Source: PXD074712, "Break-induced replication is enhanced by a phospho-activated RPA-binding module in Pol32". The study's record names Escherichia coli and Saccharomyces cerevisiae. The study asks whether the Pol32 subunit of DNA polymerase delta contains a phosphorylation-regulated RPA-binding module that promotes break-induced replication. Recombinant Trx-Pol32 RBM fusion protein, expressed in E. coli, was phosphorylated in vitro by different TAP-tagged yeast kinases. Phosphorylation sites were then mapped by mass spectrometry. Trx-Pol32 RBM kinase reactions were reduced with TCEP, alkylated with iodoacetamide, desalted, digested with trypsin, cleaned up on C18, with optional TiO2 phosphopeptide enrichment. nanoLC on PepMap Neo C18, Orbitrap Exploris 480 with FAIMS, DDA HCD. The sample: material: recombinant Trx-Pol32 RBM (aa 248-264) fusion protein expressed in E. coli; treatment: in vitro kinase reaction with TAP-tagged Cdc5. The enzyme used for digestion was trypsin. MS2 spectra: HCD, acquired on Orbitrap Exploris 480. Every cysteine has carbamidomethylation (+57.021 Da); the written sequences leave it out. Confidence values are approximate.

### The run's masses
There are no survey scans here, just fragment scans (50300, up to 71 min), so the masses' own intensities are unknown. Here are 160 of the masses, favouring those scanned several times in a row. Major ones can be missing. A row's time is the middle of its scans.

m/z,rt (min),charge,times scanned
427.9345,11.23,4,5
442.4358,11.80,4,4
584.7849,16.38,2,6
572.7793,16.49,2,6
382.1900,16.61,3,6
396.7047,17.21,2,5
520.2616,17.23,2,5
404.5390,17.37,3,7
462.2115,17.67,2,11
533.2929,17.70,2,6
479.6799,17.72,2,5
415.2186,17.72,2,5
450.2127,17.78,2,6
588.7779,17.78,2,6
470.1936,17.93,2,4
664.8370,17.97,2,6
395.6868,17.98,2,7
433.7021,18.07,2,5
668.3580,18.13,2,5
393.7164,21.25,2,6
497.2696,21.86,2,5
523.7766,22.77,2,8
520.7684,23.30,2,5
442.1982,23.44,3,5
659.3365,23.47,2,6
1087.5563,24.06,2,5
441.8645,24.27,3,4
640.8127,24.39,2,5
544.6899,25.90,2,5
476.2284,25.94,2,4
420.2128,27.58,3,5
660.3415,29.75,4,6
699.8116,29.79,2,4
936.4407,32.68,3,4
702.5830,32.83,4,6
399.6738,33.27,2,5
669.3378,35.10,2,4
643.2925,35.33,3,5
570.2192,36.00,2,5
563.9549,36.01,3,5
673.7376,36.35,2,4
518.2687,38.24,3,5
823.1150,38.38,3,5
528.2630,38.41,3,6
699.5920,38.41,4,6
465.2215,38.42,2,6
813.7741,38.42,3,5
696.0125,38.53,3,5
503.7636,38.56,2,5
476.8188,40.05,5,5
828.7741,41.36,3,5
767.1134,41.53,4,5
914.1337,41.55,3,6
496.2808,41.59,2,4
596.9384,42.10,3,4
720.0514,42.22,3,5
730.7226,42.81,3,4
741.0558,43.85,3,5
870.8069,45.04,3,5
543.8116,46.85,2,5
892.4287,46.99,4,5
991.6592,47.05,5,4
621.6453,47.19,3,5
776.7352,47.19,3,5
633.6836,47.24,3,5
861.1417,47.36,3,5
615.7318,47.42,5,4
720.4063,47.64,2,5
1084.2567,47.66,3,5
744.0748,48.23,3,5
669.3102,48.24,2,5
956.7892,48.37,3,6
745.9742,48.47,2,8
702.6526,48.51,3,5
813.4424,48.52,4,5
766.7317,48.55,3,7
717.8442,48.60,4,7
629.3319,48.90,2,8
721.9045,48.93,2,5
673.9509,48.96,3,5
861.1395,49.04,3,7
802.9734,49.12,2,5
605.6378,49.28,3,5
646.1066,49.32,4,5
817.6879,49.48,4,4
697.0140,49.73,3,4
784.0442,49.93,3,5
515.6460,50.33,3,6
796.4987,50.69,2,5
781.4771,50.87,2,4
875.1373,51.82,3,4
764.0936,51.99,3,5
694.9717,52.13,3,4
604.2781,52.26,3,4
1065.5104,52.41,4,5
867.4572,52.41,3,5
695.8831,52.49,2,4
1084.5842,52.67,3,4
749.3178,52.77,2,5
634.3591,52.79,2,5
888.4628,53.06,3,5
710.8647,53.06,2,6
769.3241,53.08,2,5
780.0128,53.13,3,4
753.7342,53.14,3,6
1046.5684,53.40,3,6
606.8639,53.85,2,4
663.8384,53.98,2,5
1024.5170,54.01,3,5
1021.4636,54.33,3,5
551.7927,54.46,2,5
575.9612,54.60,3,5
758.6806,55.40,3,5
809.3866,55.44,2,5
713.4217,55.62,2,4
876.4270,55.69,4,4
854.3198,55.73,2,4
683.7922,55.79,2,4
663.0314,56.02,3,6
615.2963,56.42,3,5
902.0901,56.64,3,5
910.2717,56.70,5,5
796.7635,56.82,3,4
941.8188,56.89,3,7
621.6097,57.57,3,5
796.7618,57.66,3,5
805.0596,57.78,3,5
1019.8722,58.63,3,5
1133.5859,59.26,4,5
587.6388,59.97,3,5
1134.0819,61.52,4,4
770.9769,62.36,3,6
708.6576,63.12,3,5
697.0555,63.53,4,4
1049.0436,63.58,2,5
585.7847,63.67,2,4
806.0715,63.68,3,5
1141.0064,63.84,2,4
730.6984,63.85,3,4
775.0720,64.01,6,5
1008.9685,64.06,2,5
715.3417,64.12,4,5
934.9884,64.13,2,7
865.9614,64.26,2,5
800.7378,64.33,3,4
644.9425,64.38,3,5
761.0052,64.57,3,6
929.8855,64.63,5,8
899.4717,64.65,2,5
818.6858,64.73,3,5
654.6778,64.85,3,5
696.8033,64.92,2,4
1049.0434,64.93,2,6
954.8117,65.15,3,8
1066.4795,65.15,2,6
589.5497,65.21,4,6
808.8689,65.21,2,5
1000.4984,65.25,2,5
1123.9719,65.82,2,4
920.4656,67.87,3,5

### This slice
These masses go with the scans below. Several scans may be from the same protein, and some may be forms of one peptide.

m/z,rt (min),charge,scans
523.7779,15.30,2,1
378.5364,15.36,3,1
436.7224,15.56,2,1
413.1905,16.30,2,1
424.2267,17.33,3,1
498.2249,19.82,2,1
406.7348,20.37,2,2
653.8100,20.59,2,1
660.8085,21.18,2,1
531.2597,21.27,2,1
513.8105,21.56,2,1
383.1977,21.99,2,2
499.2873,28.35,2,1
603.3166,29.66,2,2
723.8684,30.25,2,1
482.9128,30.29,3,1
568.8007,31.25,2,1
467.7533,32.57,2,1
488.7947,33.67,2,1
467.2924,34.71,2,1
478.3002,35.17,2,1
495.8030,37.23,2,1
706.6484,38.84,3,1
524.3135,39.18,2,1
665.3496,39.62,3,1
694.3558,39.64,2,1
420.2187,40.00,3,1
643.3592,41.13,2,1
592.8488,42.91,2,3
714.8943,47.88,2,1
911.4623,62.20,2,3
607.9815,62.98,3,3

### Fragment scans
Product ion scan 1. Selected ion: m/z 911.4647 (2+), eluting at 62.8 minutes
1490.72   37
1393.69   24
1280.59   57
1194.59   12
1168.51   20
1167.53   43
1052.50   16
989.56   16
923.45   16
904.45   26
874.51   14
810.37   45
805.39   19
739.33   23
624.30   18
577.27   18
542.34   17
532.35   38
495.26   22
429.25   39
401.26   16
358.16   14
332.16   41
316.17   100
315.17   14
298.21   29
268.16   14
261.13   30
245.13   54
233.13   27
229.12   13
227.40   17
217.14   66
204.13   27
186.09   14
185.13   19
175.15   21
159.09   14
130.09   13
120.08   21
Possible sequences:
* MIALILDEIADEYQGK | likely, 75%
Identified fragments: 130.09 is y1-17 | 185.13 is internal IA | 186.09 is internal QG | 204.13 is y2 | 217.14 is a2 | 229.12 is internal LD | 245.13 is b2 | 298.21 is internal IAL | 315.17 is y3-17 | 316.17 is b3 | 358.16 is internal LDE | 401.26 is a4 | 429.25 is b4 | 495.26 is y4 | 542.34 is b5 | 624.30 is y5 | 739.33 is y6 | 810.37 is y7 | 923.45 is y8 | 1052.50 is y9 | 1167.53 is y10 | 1280.59 is y11 | 1393.69 is y12

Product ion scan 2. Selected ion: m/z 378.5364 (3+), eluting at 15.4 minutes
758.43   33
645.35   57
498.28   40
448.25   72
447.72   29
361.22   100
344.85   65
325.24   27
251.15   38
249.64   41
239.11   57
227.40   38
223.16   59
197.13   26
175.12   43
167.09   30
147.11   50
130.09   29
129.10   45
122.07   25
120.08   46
Possible sequences:
* THHLFHSVR | confident, 99%
Identified fragments: 120.08 is immonium F | 175.12 is y1 | 223.16 is internal HL-28 | 239.11 is b2 | 249.64 is y4^2+ | 251.15 is internal HL | 344.85 is y8^3+ | 361.22 is y3 | 448.25 is y7^2+ | 498.28 is y4 | 645.35 is y5 | 758.43 is y6

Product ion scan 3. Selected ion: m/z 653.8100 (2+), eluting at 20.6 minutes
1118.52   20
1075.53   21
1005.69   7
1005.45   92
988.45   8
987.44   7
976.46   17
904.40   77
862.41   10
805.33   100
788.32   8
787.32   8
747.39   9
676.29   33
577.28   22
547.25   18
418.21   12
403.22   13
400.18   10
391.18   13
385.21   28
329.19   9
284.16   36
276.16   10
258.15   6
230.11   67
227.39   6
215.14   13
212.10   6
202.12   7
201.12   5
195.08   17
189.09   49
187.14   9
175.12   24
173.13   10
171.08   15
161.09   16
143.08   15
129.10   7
Possible sequences:
* STLTVEEEQDR | confident, 99%
Identified fragments: 161.09 is a2 | 171.08 is b2-18 | 173.13 is internal TV-28 | 175.12 is y1 | 187.14 is internal TL-28 | 189.09 is b2 | 201.12 is internal TV | 215.14 is internal TL | 284.16 is b3-18 | 385.21 is b4-18 | 403.22 is b4 | 418.21 is y3 | 547.25 is y4 | 676.29 is y5 | 787.32 is y6-18 | 805.33 is y6 | 904.40 is y7 | 987.44 is y8-18 | 988.45 is y8-18 isotope | 1005.45 is y8 | 1118.52 is y9

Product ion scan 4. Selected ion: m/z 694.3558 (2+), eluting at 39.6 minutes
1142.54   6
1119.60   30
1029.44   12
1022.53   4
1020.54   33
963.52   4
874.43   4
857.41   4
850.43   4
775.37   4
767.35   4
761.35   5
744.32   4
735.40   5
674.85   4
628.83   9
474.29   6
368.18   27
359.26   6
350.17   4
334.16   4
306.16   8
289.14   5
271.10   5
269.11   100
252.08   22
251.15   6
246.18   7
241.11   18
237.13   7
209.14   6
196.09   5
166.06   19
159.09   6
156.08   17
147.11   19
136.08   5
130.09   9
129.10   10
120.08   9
Possible sequences:
* MHVGLDNFDLVK | confident, 99%
Identified fragments: 120.08 is immonium F | 129.10 is y1-18 | 130.09 is y1-17 | 147.11 is y1 | 209.14 is internal HV-28 | 237.13 is internal HV | 241.11 is a2 | 246.18 is y2 | 269.11 is b2 | 350.17 is b3-18 | 359.26 is y3 | 368.18 is b3 | 474.29 is y4 | 628.83 is y11^2+ | 735.40 is y6 | 767.35 is b7 | 850.43 is y7 | 963.52 is y8 | 1020.54 is y9 | 1029.44 is b9 | 1119.60 is y10 | 1142.54 is b10

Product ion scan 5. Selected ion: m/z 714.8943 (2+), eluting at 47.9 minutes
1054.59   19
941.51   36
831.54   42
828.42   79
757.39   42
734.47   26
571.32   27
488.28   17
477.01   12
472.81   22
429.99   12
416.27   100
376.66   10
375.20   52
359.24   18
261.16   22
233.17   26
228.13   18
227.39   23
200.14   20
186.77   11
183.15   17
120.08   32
Possible sequences:
* FLNLIAGEPDIAR | confident, 99%
Identified fragments: 120.08 is immonium F | 200.14 is internal LN-28 | 228.13 is internal LN | 233.17 is a2 | 261.16 is b2 | 359.24 is y3 | 375.20 is b3 | 488.28 is b4 | 571.32 is y5 | 757.39 is y7 | 828.42 is y8 | 941.51 is y9 | 1054.59 is y10

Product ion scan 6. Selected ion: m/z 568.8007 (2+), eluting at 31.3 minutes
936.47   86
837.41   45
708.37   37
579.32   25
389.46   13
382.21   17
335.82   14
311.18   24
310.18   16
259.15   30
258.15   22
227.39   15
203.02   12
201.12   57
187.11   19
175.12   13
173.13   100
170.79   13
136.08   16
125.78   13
Possible sequences:
* TVVEEGSFLR | confident, 99%
Identified fragments: 173.13 is a2 | 175.12 is y1 | 201.12 is b2 | 579.32 is y5 | 708.37 is y6 | 837.41 is y7 | 936.47 is y8

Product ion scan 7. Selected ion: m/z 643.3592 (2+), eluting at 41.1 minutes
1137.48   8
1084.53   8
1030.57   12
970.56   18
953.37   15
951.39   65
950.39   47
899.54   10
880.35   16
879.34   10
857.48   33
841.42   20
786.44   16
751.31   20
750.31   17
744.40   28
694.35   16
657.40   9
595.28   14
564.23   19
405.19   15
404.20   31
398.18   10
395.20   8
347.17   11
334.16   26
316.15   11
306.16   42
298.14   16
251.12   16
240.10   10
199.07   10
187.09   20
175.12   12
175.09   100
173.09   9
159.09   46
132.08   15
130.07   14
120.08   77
Possible sequences:
* ESVILNEVLNR | probable, 90%
Identified fragments: 175.12 is y1 | 199.07 is b2-18 | 298.14 is b3-18 | 316.15 is b3 | 744.40 is y6 | 857.48 is y7 | 970.56 is y8

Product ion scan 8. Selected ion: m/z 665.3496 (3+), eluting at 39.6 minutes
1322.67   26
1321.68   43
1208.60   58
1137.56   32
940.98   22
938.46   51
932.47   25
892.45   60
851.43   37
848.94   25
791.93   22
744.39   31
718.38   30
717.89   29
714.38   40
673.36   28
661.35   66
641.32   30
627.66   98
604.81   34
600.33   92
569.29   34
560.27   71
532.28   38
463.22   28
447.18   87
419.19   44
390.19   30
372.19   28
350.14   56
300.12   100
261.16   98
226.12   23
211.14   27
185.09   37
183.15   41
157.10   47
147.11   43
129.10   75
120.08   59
Possible sequences:
* IPSDFILAAQSHNPIENK | confident, 99%
Identified fragments: 120.08 is immonium F | 129.10 is y1-18 | 147.11 is y1 | 157.10 is internal PS-28 | 183.15 is a2 | 185.09 is internal PS | 211.14 is b2 | 261.16 is y2 | 300.12 is internal PSD | 350.14 is internal SDF | 372.19 is y3-18 | 390.19 is y3 | 447.18 is internal PSDF | 463.22 is internal SDFI | 532.28 is a5 | 560.27 is b5 | 569.29 is y10^2+ | 600.33 is y5 | 604.81 is y11^2+ | 627.66 is y17^3+ | 661.35 is y12^2+ | 673.36 is b6 | 714.38 is y6 | 717.89 is y13^2+ | 718.38 is y13^2+ isotope | 848.94 is y15^2+ | 851.43 is y7 | 892.45 is y16^2+ | 932.47 is y17-17^2+ | 938.46 is y8 | 940.98 is y17^2+ | 1137.56 is y10 | 1208.60 is y11 | 1321.68 is y12

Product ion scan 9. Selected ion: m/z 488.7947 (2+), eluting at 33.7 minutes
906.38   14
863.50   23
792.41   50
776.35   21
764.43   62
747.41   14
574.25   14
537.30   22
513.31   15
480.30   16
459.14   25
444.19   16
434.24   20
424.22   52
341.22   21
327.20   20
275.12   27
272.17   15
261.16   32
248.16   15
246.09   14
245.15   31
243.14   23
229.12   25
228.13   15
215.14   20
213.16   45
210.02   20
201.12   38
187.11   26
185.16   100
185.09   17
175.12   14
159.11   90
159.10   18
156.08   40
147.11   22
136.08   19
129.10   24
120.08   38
Possible sequences:
* IVNLLYGGK | confident, 99%
Identified fragments: 129.10 is y1-18 | 136.08 is immonium Y | 147.11 is y1 | 185.16 is a2 | 187.11 is y2-17 | 213.16 is b2 | 261.16 is y3 | 327.20 is b3 | 341.22 is internal NLL | 424.22 is y4 | 537.30 is y5 | 764.43 is y7 | 863.50 is y8

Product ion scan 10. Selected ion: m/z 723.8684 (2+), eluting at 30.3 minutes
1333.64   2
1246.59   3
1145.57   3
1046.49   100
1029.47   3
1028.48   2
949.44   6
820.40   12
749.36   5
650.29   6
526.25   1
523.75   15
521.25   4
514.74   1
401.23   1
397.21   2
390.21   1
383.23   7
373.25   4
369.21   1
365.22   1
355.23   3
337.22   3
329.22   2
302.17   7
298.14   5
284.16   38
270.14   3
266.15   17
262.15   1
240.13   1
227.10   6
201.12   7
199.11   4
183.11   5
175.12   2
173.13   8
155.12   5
Possible sequences:
* ISTVPEAVEMQSR | confident, 99%
Identified fragments: 173.13 is a2 | 175.12 is y1 | 183.11 is b2-18 | 199.11 is internal PE-28 | 201.12 is b2 | 227.10 is internal PE | 262.15 is y2 | 284.16 is b3-18 | 298.14 is internal PEA | 302.17 is b3 | 373.25 is a4 | 383.23 is b4-18 | 390.21 is y3 | 397.21 is internal VPEA | 401.23 is b4 | 514.74 is y9-18^2+ | 521.25 is y4 | 523.75 is y9^2+ | 526.25 is internal PEAVE | 650.29 is y5 | 749.36 is y6 | 820.40 is y7 | 949.44 is y8 | 1028.48 is y9-18 | 1029.47 is y9-17 | 1046.49 is y9 | 1145.57 is y10 | 1333.64 is y12

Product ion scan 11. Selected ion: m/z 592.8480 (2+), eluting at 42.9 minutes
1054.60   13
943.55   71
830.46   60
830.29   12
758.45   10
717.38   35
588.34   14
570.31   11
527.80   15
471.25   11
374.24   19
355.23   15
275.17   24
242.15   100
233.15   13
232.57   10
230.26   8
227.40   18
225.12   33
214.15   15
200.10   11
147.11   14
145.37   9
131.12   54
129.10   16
Possible sequences:
* LQLLEDVVGAK | confident, 99%
Identified fragments: 129.10 is y1-18 | 147.11 is y1 | 214.15 is a2 | 225.12 is b2-17 | 242.15 is b2 | 275.17 is y3 | 355.23 is b3 | 374.24 is y4 | 471.25 is internal LLED | 527.80 is y10-17^2+ | 588.34 is y6 | 717.38 is y7 | 830.46 is y8 | 943.55 is y9

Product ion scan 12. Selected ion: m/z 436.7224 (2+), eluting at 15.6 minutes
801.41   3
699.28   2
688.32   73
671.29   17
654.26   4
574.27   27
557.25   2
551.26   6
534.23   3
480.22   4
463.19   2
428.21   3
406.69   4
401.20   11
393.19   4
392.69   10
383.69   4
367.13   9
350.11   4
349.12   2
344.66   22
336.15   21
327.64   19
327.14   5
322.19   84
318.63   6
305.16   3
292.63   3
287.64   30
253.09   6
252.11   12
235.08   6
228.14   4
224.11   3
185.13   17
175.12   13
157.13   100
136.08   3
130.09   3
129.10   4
Possible sequences:
* AINHDFR | confident, 98%
Identified fragments: 157.13 is a2 | 175.12 is y1 | 185.13 is b2 | 224.11 is internal NH-28 | 228.14 is internal IN | 252.11 is internal NH | 253.09 is internal HD | 287.64 is y4^2+ | 305.16 is y2-17 | 322.19 is y2 | 336.15 is y5-17^2+ | 344.66 is y5^2+ | 367.13 is internal NHD | 392.69 is y6-17^2+ | 401.20 is y6^2+ | 428.21 is prec-17^2+ | 480.22 is internal INHD | 534.23 is b5-17 | 551.26 is b5 | 557.25 is y4-17 | 574.27 is y4 | 671.29 is y5-17 | 688.32 is y5

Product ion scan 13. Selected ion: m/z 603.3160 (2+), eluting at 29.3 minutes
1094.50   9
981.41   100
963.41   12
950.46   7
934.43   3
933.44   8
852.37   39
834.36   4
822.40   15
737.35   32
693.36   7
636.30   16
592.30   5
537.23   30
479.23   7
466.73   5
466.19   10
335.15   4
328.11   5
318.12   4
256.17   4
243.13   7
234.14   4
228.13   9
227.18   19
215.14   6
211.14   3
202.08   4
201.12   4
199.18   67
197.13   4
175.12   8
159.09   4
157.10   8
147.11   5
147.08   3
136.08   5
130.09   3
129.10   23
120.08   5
Possible sequences:
* GVVQETLNMSK | confident, 99%
Identified fragments: 129.10 is a2 | 130.09 is y1-17 | 147.11 is y1 | 157.10 is b2 | 234.14 is y2 | 256.17 is b3 | 466.73 is y8-18^2+ | 479.23 is y4 | 592.30 is y5 | 693.36 is y6 | 822.40 is y7 | 933.44 is y8-17 | 950.46 is y8

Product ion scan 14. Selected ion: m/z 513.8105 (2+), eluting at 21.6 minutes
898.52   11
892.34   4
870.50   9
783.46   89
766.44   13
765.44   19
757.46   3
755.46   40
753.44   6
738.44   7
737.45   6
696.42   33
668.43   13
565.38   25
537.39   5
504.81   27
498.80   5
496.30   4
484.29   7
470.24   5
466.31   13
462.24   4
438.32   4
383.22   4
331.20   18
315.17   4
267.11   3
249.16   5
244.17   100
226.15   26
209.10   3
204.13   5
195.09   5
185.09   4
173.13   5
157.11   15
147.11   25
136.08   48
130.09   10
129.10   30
Possible sequences:
* RPLVVMSPK | confident, 99%
Identified fragments: 129.10 is y1-18 | 130.09 is y1-17 | 147.11 is y1 | 185.09 is internal SP | 226.15 is y2-18 | 244.17 is y2 | 331.20 is y3 | 383.22 is b7-18^2+ | 438.32 is a4 | 462.24 is y4 | 466.31 is b4 | 504.81 is prec-18^2+ | 537.39 is a5 | 565.38 is b5 | 668.43 is a6 | 696.42 is b6 | 755.46 is a7 | 765.44 is b7-18 | 783.46 is b7

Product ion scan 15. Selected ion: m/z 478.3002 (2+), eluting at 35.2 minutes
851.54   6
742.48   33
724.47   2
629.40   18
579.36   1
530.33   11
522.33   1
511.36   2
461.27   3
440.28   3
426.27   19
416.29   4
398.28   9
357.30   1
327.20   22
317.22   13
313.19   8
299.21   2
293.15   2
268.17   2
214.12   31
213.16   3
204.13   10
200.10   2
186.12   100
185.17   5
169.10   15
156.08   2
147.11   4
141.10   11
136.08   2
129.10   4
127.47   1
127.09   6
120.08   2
Possible sequences:
* NVLVNVLGK | confident, 99%
Identified fragments: 129.10 is y1-18 | 147.11 is y1 | 185.17 is internal VL-28 | 186.12 is a2 | 204.13 is y2 | 213.16 is internal VL | 214.12 is b2 | 299.21 is a3 | 313.19 is internal VNV | 317.22 is y3 | 327.20 is b3 | 398.28 is y4-18 | 416.29 is y4 | 426.27 is b4 | 530.33 is y5 | 629.40 is y6 | 742.48 is y7

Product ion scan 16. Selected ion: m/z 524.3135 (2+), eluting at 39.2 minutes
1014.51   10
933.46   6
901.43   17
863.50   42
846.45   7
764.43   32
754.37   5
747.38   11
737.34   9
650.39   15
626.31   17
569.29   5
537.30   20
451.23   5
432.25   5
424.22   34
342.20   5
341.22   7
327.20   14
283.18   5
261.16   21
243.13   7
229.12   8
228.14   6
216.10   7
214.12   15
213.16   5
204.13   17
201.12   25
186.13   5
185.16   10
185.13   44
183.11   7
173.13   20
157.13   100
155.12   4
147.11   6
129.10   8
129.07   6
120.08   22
Against scan 9, this peptide measures about 71.04 Da heavier. Shared peaks include that scan's y1, y3, y4, y5, y7 and y8.
Possible sequences:
* AIVNLLYGGK | confident, 99%
Identified fragments: 129.10 is y1-18 | 147.11 is y1 | 157.13 is a2 | 185.13 is b2 | 185.16 is internal IV-28 | 204.13 is y2 | 213.16 is internal IV | 214.12 is internal VN | 228.14 is internal NL | 261.16 is y3 | 327.20 is internal IVN | 341.22 is internal NLL | 424.22 is y4 | 537.30 is y5 | 650.39 is y6 | 764.43 is y7 | 863.50 is y8

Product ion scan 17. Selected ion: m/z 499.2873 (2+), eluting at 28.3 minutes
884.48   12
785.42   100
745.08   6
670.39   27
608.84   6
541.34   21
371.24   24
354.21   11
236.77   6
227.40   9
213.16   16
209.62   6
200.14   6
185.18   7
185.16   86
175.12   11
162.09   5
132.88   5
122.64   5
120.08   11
Possible sequences:
* LVDEGIPVR | confident, 99%
Identified fragments: 175.12 is y1 | 185.16 is a2 | 213.16 is b2 | 354.21 is y3-17 | 371.24 is y3 | 541.34 is y5 | 670.39 is y6 | 785.42 is y7 | 884.48 is y8

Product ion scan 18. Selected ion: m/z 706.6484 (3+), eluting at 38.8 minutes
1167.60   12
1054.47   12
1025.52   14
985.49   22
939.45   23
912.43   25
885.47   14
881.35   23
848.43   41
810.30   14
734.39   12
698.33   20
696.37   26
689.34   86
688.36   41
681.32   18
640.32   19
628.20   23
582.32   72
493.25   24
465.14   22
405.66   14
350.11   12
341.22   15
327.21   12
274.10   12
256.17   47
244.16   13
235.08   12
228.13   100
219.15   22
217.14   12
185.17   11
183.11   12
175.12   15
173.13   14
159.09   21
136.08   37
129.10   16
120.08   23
Possible sequences:
* HN[Ammonia-loss]DDYLSAYAHNDTMLVR | likely, 70%
Identified fragments: 136.08 is immonium Y | 175.12 is y1 | 235.08 is b2 | 350.11 is b3 | 405.66 is b7-18^2+ | 465.14 is b4 | 493.25 is y8^2+ | 628.20 is b5 | 689.34 is y12^2+ | 734.39 is y6 | 848.43 is y7 | 881.35 is b8-18 | 985.49 is y8

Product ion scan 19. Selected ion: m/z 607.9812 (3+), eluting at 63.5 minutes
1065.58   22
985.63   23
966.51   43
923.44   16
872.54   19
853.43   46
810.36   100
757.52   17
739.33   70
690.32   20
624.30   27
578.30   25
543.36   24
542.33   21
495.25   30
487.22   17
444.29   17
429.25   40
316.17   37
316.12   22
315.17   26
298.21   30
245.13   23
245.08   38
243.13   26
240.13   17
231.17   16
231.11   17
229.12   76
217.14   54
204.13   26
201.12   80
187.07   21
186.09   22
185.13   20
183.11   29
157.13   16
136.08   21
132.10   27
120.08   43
Possible sequences:
* MIALILDEIADEYQGK | likely, 75%
Identified fragments: 136.08 is immonium Y | 157.13 is internal IA-28 | 185.13 is internal IA | 186.09 is internal QG | 187.07 is internal AD | 201.12 is internal LD-28 | 204.13 is y2 | 217.14 is a2 | 229.12 is internal LD | 243.13 is internal EI | 245.08 is internal DE | 245.13 is b2 | 298.21 is internal IAL | 315.17 is y3-17 | 316.12 is internal ADE | 316.17 is b3 | 429.25 is b4 | 495.25 is y4 | 542.33 is b5 | 624.30 is y5 | 739.33 is y6 | 810.36 is y7 | 923.44 is y8

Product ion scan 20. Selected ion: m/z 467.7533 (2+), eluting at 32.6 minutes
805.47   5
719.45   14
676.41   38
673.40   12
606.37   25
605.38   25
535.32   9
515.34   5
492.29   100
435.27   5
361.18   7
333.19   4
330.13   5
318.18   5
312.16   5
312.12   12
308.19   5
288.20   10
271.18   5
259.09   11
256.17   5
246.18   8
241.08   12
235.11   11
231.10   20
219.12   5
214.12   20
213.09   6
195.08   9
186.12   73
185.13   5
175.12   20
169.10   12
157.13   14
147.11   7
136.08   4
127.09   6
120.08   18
Possible sequences:
* EEAIGFIR | confident, 99%
Identified fragments: 120.08 is immonium F | 157.13 is internal AI-28 | 175.12 is y1 | 185.13 is internal AI | 231.10 is a2 | 241.08 is b2-18 | 259.09 is b2 | 271.18 is y2-17 | 288.20 is y2 | 312.12 is b3-18 | 318.18 is internal IGF | 330.13 is b3 | 435.27 is y3 | 492.29 is y4 | 605.38 is y5 | 676.41 is y6 | 805.47 is y7

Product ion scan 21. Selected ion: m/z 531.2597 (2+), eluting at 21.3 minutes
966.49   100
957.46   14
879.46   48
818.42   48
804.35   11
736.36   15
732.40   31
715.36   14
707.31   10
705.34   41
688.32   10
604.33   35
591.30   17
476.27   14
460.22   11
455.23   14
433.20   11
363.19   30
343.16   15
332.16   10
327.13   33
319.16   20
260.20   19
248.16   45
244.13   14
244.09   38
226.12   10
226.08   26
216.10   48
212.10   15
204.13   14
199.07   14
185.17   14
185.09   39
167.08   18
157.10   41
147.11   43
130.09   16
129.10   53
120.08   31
Possible sequences:
* NELNDIDTK | confident, 99%
Identified fragments: 129.10 is y1-18 | 130.09 is y1-17 | 147.11 is y1 | 216.10 is a2 | 226.08 is b2-18 | 244.09 is b2 | 248.16 is y2 | 343.16 is internal LND | 363.19 is y3 | 476.27 is y4 | 591.30 is y5 | 688.32 is y6-17 | 705.34 is y6 | 818.42 is y7

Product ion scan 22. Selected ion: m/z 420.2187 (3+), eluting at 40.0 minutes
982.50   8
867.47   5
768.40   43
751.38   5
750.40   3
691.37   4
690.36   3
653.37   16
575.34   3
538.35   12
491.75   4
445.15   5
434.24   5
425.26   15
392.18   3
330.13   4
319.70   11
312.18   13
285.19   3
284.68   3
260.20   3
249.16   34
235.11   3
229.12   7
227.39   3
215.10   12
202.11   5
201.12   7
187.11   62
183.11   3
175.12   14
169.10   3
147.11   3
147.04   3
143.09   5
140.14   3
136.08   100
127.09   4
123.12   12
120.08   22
Possible sequences:
* YIDVDDLLHR | confident, 99%
Identified fragments: 136.08 is immonium Y | 175.12 is y1 | 187.11 is internal DV-28 | 201.12 is internal ID-28 | 215.10 is internal DV | 229.12 is internal ID | 249.16 is a2 | 312.18 is y2 | 330.13 is internal DVD | 392.18 is b3 | 425.26 is y3 | 434.24 is y7^2+ | 491.75 is y8^2+ | 538.35 is y4 | 653.37 is y5 | 750.40 is y6-18 | 751.38 is y6-17 | 768.40 is y6 | 867.47 is y7 | 982.50 is y8

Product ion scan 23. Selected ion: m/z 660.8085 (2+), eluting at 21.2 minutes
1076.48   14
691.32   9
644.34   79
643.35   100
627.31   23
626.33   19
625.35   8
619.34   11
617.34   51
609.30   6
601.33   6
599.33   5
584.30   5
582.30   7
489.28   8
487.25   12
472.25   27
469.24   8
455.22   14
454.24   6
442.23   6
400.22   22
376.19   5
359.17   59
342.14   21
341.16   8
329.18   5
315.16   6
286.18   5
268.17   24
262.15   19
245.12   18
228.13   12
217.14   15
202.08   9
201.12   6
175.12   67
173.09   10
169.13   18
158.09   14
Possible sequences:
* LMGNDVTDEQAK | possible, 60%
Identified fragments: 201.12 is y2-17 | 217.14 is a2 | 329.18 is y3-17 | 691.32 is y6 | 1076.48 is y10

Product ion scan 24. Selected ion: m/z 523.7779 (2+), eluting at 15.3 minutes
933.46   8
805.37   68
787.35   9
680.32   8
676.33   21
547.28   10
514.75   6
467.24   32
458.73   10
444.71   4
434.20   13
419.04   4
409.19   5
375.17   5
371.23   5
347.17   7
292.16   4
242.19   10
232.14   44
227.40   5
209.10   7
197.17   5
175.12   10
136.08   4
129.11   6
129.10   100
Possible sequences:
* IKEELSN[Deamidated]GR | confident, 99%
Identified fragments: 129.11 is immonium R | 175.12 is y1 | 232.14 is y2 | 242.19 is b2 | 347.17 is y3 | 371.23 is b3 | 434.20 is y4 | 458.73 is y8-17^2+ | 467.24 is y8^2+ | 547.28 is y5 | 676.33 is y6 | 787.35 is y7-18 | 805.37 is y7 | 933.46 is y8

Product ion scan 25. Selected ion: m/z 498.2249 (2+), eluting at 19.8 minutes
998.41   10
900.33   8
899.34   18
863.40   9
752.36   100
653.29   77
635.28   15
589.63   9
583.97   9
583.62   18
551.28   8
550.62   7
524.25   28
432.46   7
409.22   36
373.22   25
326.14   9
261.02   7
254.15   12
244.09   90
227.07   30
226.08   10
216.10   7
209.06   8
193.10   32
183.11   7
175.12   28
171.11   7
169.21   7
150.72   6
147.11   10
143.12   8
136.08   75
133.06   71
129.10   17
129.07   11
Possible sequences:
* DQVEDYAR | confident, 99%
Identified fragments: 136.08 is immonium Y | 175.12 is y1 | 216.10 is a2 | 226.08 is b2-18 | 227.07 is b2-17 | 244.09 is b2 | 409.22 is y3 | 524.25 is y4 | 635.28 is y5-18 | 653.29 is y5 | 752.36 is y6

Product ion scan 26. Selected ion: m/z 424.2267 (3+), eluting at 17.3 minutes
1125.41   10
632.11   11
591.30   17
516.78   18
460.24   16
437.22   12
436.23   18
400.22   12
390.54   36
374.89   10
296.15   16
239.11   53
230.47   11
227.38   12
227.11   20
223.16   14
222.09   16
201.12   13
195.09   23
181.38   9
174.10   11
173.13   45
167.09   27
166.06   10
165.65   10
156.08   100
Possible sequences:
* THLSQLHQVAH | confident, 99%
Identified fragments: 156.08 is y1 | 173.13 is internal LS-28 | 201.12 is internal LS | 227.11 is y2 | 239.11 is b2 | 296.15 is y5^2+ | 390.54 is y10^3+ | 400.22 is b7-18^2+ | 436.23 is y4-18 | 437.22 is y4-17 | 460.24 is y8^2+ | 516.78 is y9^2+ | 591.30 is y5

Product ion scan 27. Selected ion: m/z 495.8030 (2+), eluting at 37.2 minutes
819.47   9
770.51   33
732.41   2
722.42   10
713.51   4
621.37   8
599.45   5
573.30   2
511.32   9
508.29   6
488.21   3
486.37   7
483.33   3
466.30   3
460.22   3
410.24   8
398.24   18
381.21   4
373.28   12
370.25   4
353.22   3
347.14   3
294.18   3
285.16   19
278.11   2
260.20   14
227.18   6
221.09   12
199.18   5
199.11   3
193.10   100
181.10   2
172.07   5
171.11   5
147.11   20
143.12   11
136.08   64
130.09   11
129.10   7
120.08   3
Possible sequences:
* GYGNLIIIK | confident, 99%
Identified fragments: 129.10 is y1-18 | 130.09 is y1-17 | 136.08 is immonium Y | 147.11 is y1 | 172.07 is internal GN | 193.10 is a2 | 199.18 is internal LI-28 | 221.09 is b2 | 227.18 is internal LI | 260.20 is y2 | 278.11 is b3 | 285.16 is internal GNL | 373.28 is y3 | 398.24 is internal GNLI | 486.37 is y4 | 488.21 is b5-17 | 599.45 is y5 | 770.51 is y7

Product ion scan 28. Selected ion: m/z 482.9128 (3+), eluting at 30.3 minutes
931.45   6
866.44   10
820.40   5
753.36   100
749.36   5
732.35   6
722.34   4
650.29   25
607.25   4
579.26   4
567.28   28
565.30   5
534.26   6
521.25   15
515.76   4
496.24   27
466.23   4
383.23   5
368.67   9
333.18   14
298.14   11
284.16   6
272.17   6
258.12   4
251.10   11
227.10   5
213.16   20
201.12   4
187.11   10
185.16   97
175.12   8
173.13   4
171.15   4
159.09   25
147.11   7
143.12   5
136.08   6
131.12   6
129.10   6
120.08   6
Same neutral mass as scan 10, in a different charge state and at about the same time. Shared peaks include that scan's b2, y1, y4, y5, y6 and y7.
Possible sequences:
* ISTVPEAVEMQSR | confident, 99%
Identified fragments: 173.13 is a2 | 175.12 is y1 | 201.12 is b2 | 284.16 is b3-18 | 383.23 is b4-18 | 466.23 is y8-18^2+ | 521.25 is y4 | 650.29 is y5 | 749.36 is y6 | 820.40 is y7

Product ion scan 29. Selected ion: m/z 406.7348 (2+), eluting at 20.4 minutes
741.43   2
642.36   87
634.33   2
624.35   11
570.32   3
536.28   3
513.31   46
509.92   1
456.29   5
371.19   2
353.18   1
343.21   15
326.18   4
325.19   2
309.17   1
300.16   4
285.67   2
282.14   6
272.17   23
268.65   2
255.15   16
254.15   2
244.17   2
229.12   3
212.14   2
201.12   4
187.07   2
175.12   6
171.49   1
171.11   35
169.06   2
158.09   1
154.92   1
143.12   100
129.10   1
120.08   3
Possible sequences:
* AVEGLAPR | confident, 99%
Identified fragments: 143.12 is a2 | 158.09 is y1-17 | 169.06 is internal EG-18 | 171.11 is b2 | 175.12 is y1 | 187.07 is internal EG | 201.12 is internal VE-28 | 229.12 is internal VE | 255.15 is y2-17 | 272.17 is y2 | 282.14 is b3-18 | 300.16 is b3 | 326.18 is y3-17 | 343.21 is y3 | 371.19 is internal EGLA | 456.29 is y4 | 513.31 is y5 | 624.35 is y6-18 | 642.36 is y6 | 741.43 is y7

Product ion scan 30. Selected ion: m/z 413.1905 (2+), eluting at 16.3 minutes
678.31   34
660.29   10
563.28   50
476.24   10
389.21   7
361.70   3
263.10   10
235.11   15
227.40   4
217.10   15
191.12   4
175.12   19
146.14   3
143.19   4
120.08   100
Possible sequences:
* FDSSVDR | confident, 99%
Identified fragments: 120.08 is immonium F | 175.12 is y1 | 235.11 is a2 | 263.10 is b2 | 389.21 is y3 | 476.24 is y4 | 563.28 is y5 | 660.29 is y6-18 | 678.31 is y6

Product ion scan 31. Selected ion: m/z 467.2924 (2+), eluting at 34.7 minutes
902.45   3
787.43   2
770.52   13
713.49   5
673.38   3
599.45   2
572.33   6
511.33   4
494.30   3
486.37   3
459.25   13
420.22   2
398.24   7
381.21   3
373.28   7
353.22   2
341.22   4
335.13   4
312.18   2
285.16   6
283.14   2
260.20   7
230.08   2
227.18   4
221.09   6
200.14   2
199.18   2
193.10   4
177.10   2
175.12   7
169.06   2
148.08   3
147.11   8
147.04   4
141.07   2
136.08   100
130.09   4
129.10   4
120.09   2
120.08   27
Compared with scan 27, this peptide measures about 57.02 Da lighter. Shared peaks include that scan's y1, y2, y3, y4, y5 and y7. Shifted by that mass: scan 27's b3 to 221.09 (b2 here).
Possible sequences:
* YGNLIIIK | confident, 99%
Identified fragments: 129.10 is y1-18 | 130.09 is y1-17 | 136.08 is immonium Y | 147.11 is y1 | 193.10 is a2 | 199.18 is internal LI-28 | 221.09 is b2 | 227.18 is internal LI | 260.20 is y2 | 285.16 is internal GNL | 335.13 is b3 | 341.22 is internal NLI | 373.28 is y3 | 398.24 is internal GNLI | 486.37 is y4 | 599.45 is y5 | 713.49 is y6 | 770.52 is y7

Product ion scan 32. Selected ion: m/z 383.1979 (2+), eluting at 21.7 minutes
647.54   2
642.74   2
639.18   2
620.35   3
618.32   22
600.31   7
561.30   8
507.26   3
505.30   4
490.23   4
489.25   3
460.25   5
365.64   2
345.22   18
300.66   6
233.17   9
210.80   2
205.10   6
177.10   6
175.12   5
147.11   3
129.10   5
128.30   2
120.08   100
Possible sequences:
* FGTDGIR | confident, 99%
Identified fragments: 120.08 is immonium F | 175.12 is y1 | 177.10 is a2 | 205.10 is b2 | 300.66 is y6-18^2+ | 345.22 is y3 | 460.25 is y4 | 561.30 is y5 | 600.31 is y6-18 | 618.32 is y6

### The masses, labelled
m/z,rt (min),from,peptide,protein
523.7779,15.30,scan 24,IKEELSN[Deamidated]GR,secD
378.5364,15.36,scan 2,THHLFHSVR,inaA
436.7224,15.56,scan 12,AINHDFR,inaA
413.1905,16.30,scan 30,FDSSVDR,FPR1
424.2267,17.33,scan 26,THLSQLHQVAH,evgS
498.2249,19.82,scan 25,DQVEDYAR,metH
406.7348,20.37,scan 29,AVEGLAPR,metH
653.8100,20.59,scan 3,STLTVEEEQDR,dhaM
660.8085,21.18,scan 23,LMGNDVTDEQAK (uncertain),"slt, if the peptide is right"
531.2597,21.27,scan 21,NELNDIDTK,SMC3
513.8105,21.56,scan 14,RPLVVMSPK,sucA
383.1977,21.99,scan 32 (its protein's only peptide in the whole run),FGTDGIR,glmM (rests on one peptide)
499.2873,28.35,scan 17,LVDEGIPVR,sucA
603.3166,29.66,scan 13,GVVQETLNMSK,sucA
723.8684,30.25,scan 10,ISTVPEAVEMQSR,sucA
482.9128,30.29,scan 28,ISTVPEAVEMQSR,sucA
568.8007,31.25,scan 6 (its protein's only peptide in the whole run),TVVEEGSFLR,yfiE (rests on one peptide)
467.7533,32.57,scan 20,EEAIGFIR,SMC3
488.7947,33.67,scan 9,IVNLLYGGK,secD
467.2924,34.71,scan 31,YGNLIIIK,nlpD
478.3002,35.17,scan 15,NVLVNVLGK,sucA
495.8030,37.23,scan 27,GYGNLIIIK,nlpD
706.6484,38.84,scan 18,HN[Ammonia-loss]DDYLSAYAHNDTMLVR (uncertain),"nlpD, if the peptide is right"
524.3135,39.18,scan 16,AIVNLLYGGK,secD
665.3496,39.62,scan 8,IPSDFILAAQSHNPIENK,PGI1
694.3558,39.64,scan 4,MHVGLDNFDLVK,mqo
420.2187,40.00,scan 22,YIDVDDLLHR,dhaM
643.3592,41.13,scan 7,ESVILNEVLNR,evgS
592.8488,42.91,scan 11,LQLLEDVVGAK,SMC3
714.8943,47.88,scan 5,FLNLIAGEPDIAR,metH
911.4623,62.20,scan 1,MIALILDEIADEYQGK (uncertain),-
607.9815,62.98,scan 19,MIALILDEIADEYQGK (uncertain),-

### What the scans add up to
- Scans 2 and 12: 2 peptides of Protein InaA (inaA, P27294). These scans cover residues 50-58 and 186-192 of its 216 residues.
- Scans 3 and 22: 2 peptides of PEP-dependent dihydroxyacetone kinase, phosphoryl donor subunit DhaM (dhaM, P37349). These scans cover residues 274-284 and 369-378 of its 472 residues.
- Scans 5, 25 and 29: 3 peptides of Methionine synthase (metH, P13009). These scans cover residues 324-331, 416-428 and 1198-1205 of its 1227 residues.
- Scans 7 and 26: 2 peptides of Sensor protein EvgS (evgS, P58402). These scans cover residues 248-258 and 1068-1078 of its 1197 residues.
- Scans 9, 16 and 24: 3 peptides of Protein translocase subunit SecD (secD, P0AG91). These scans cover residues 528-536 and 599-608 of its 615 residues.
- Scans 10, 13, 14, 15, 17 and 28: 5 peptides of 2-oxoglutarate dehydrogenase E1 component (sucA, P0AFG5). These scans cover residues 265-273, 364-374, 561-573, 604-612 and 771-779 of its 933 residues.
- Scans 11, 20 and 21: 3 peptides of Structural maintenance of chromosomes protein 3 (SMC3, P47037, Saccharomyces cerevisiae). These scans cover residues 163-173, 710-718 and 1215-1222 of its 1230 residues.
- Scans 27 and 31: 2 peptides of Murein hydrolase activator NlpD (nlpD, P0ADA3). These scans cover residues 309-317 of its 379 residues. Scan 18 may belong here too.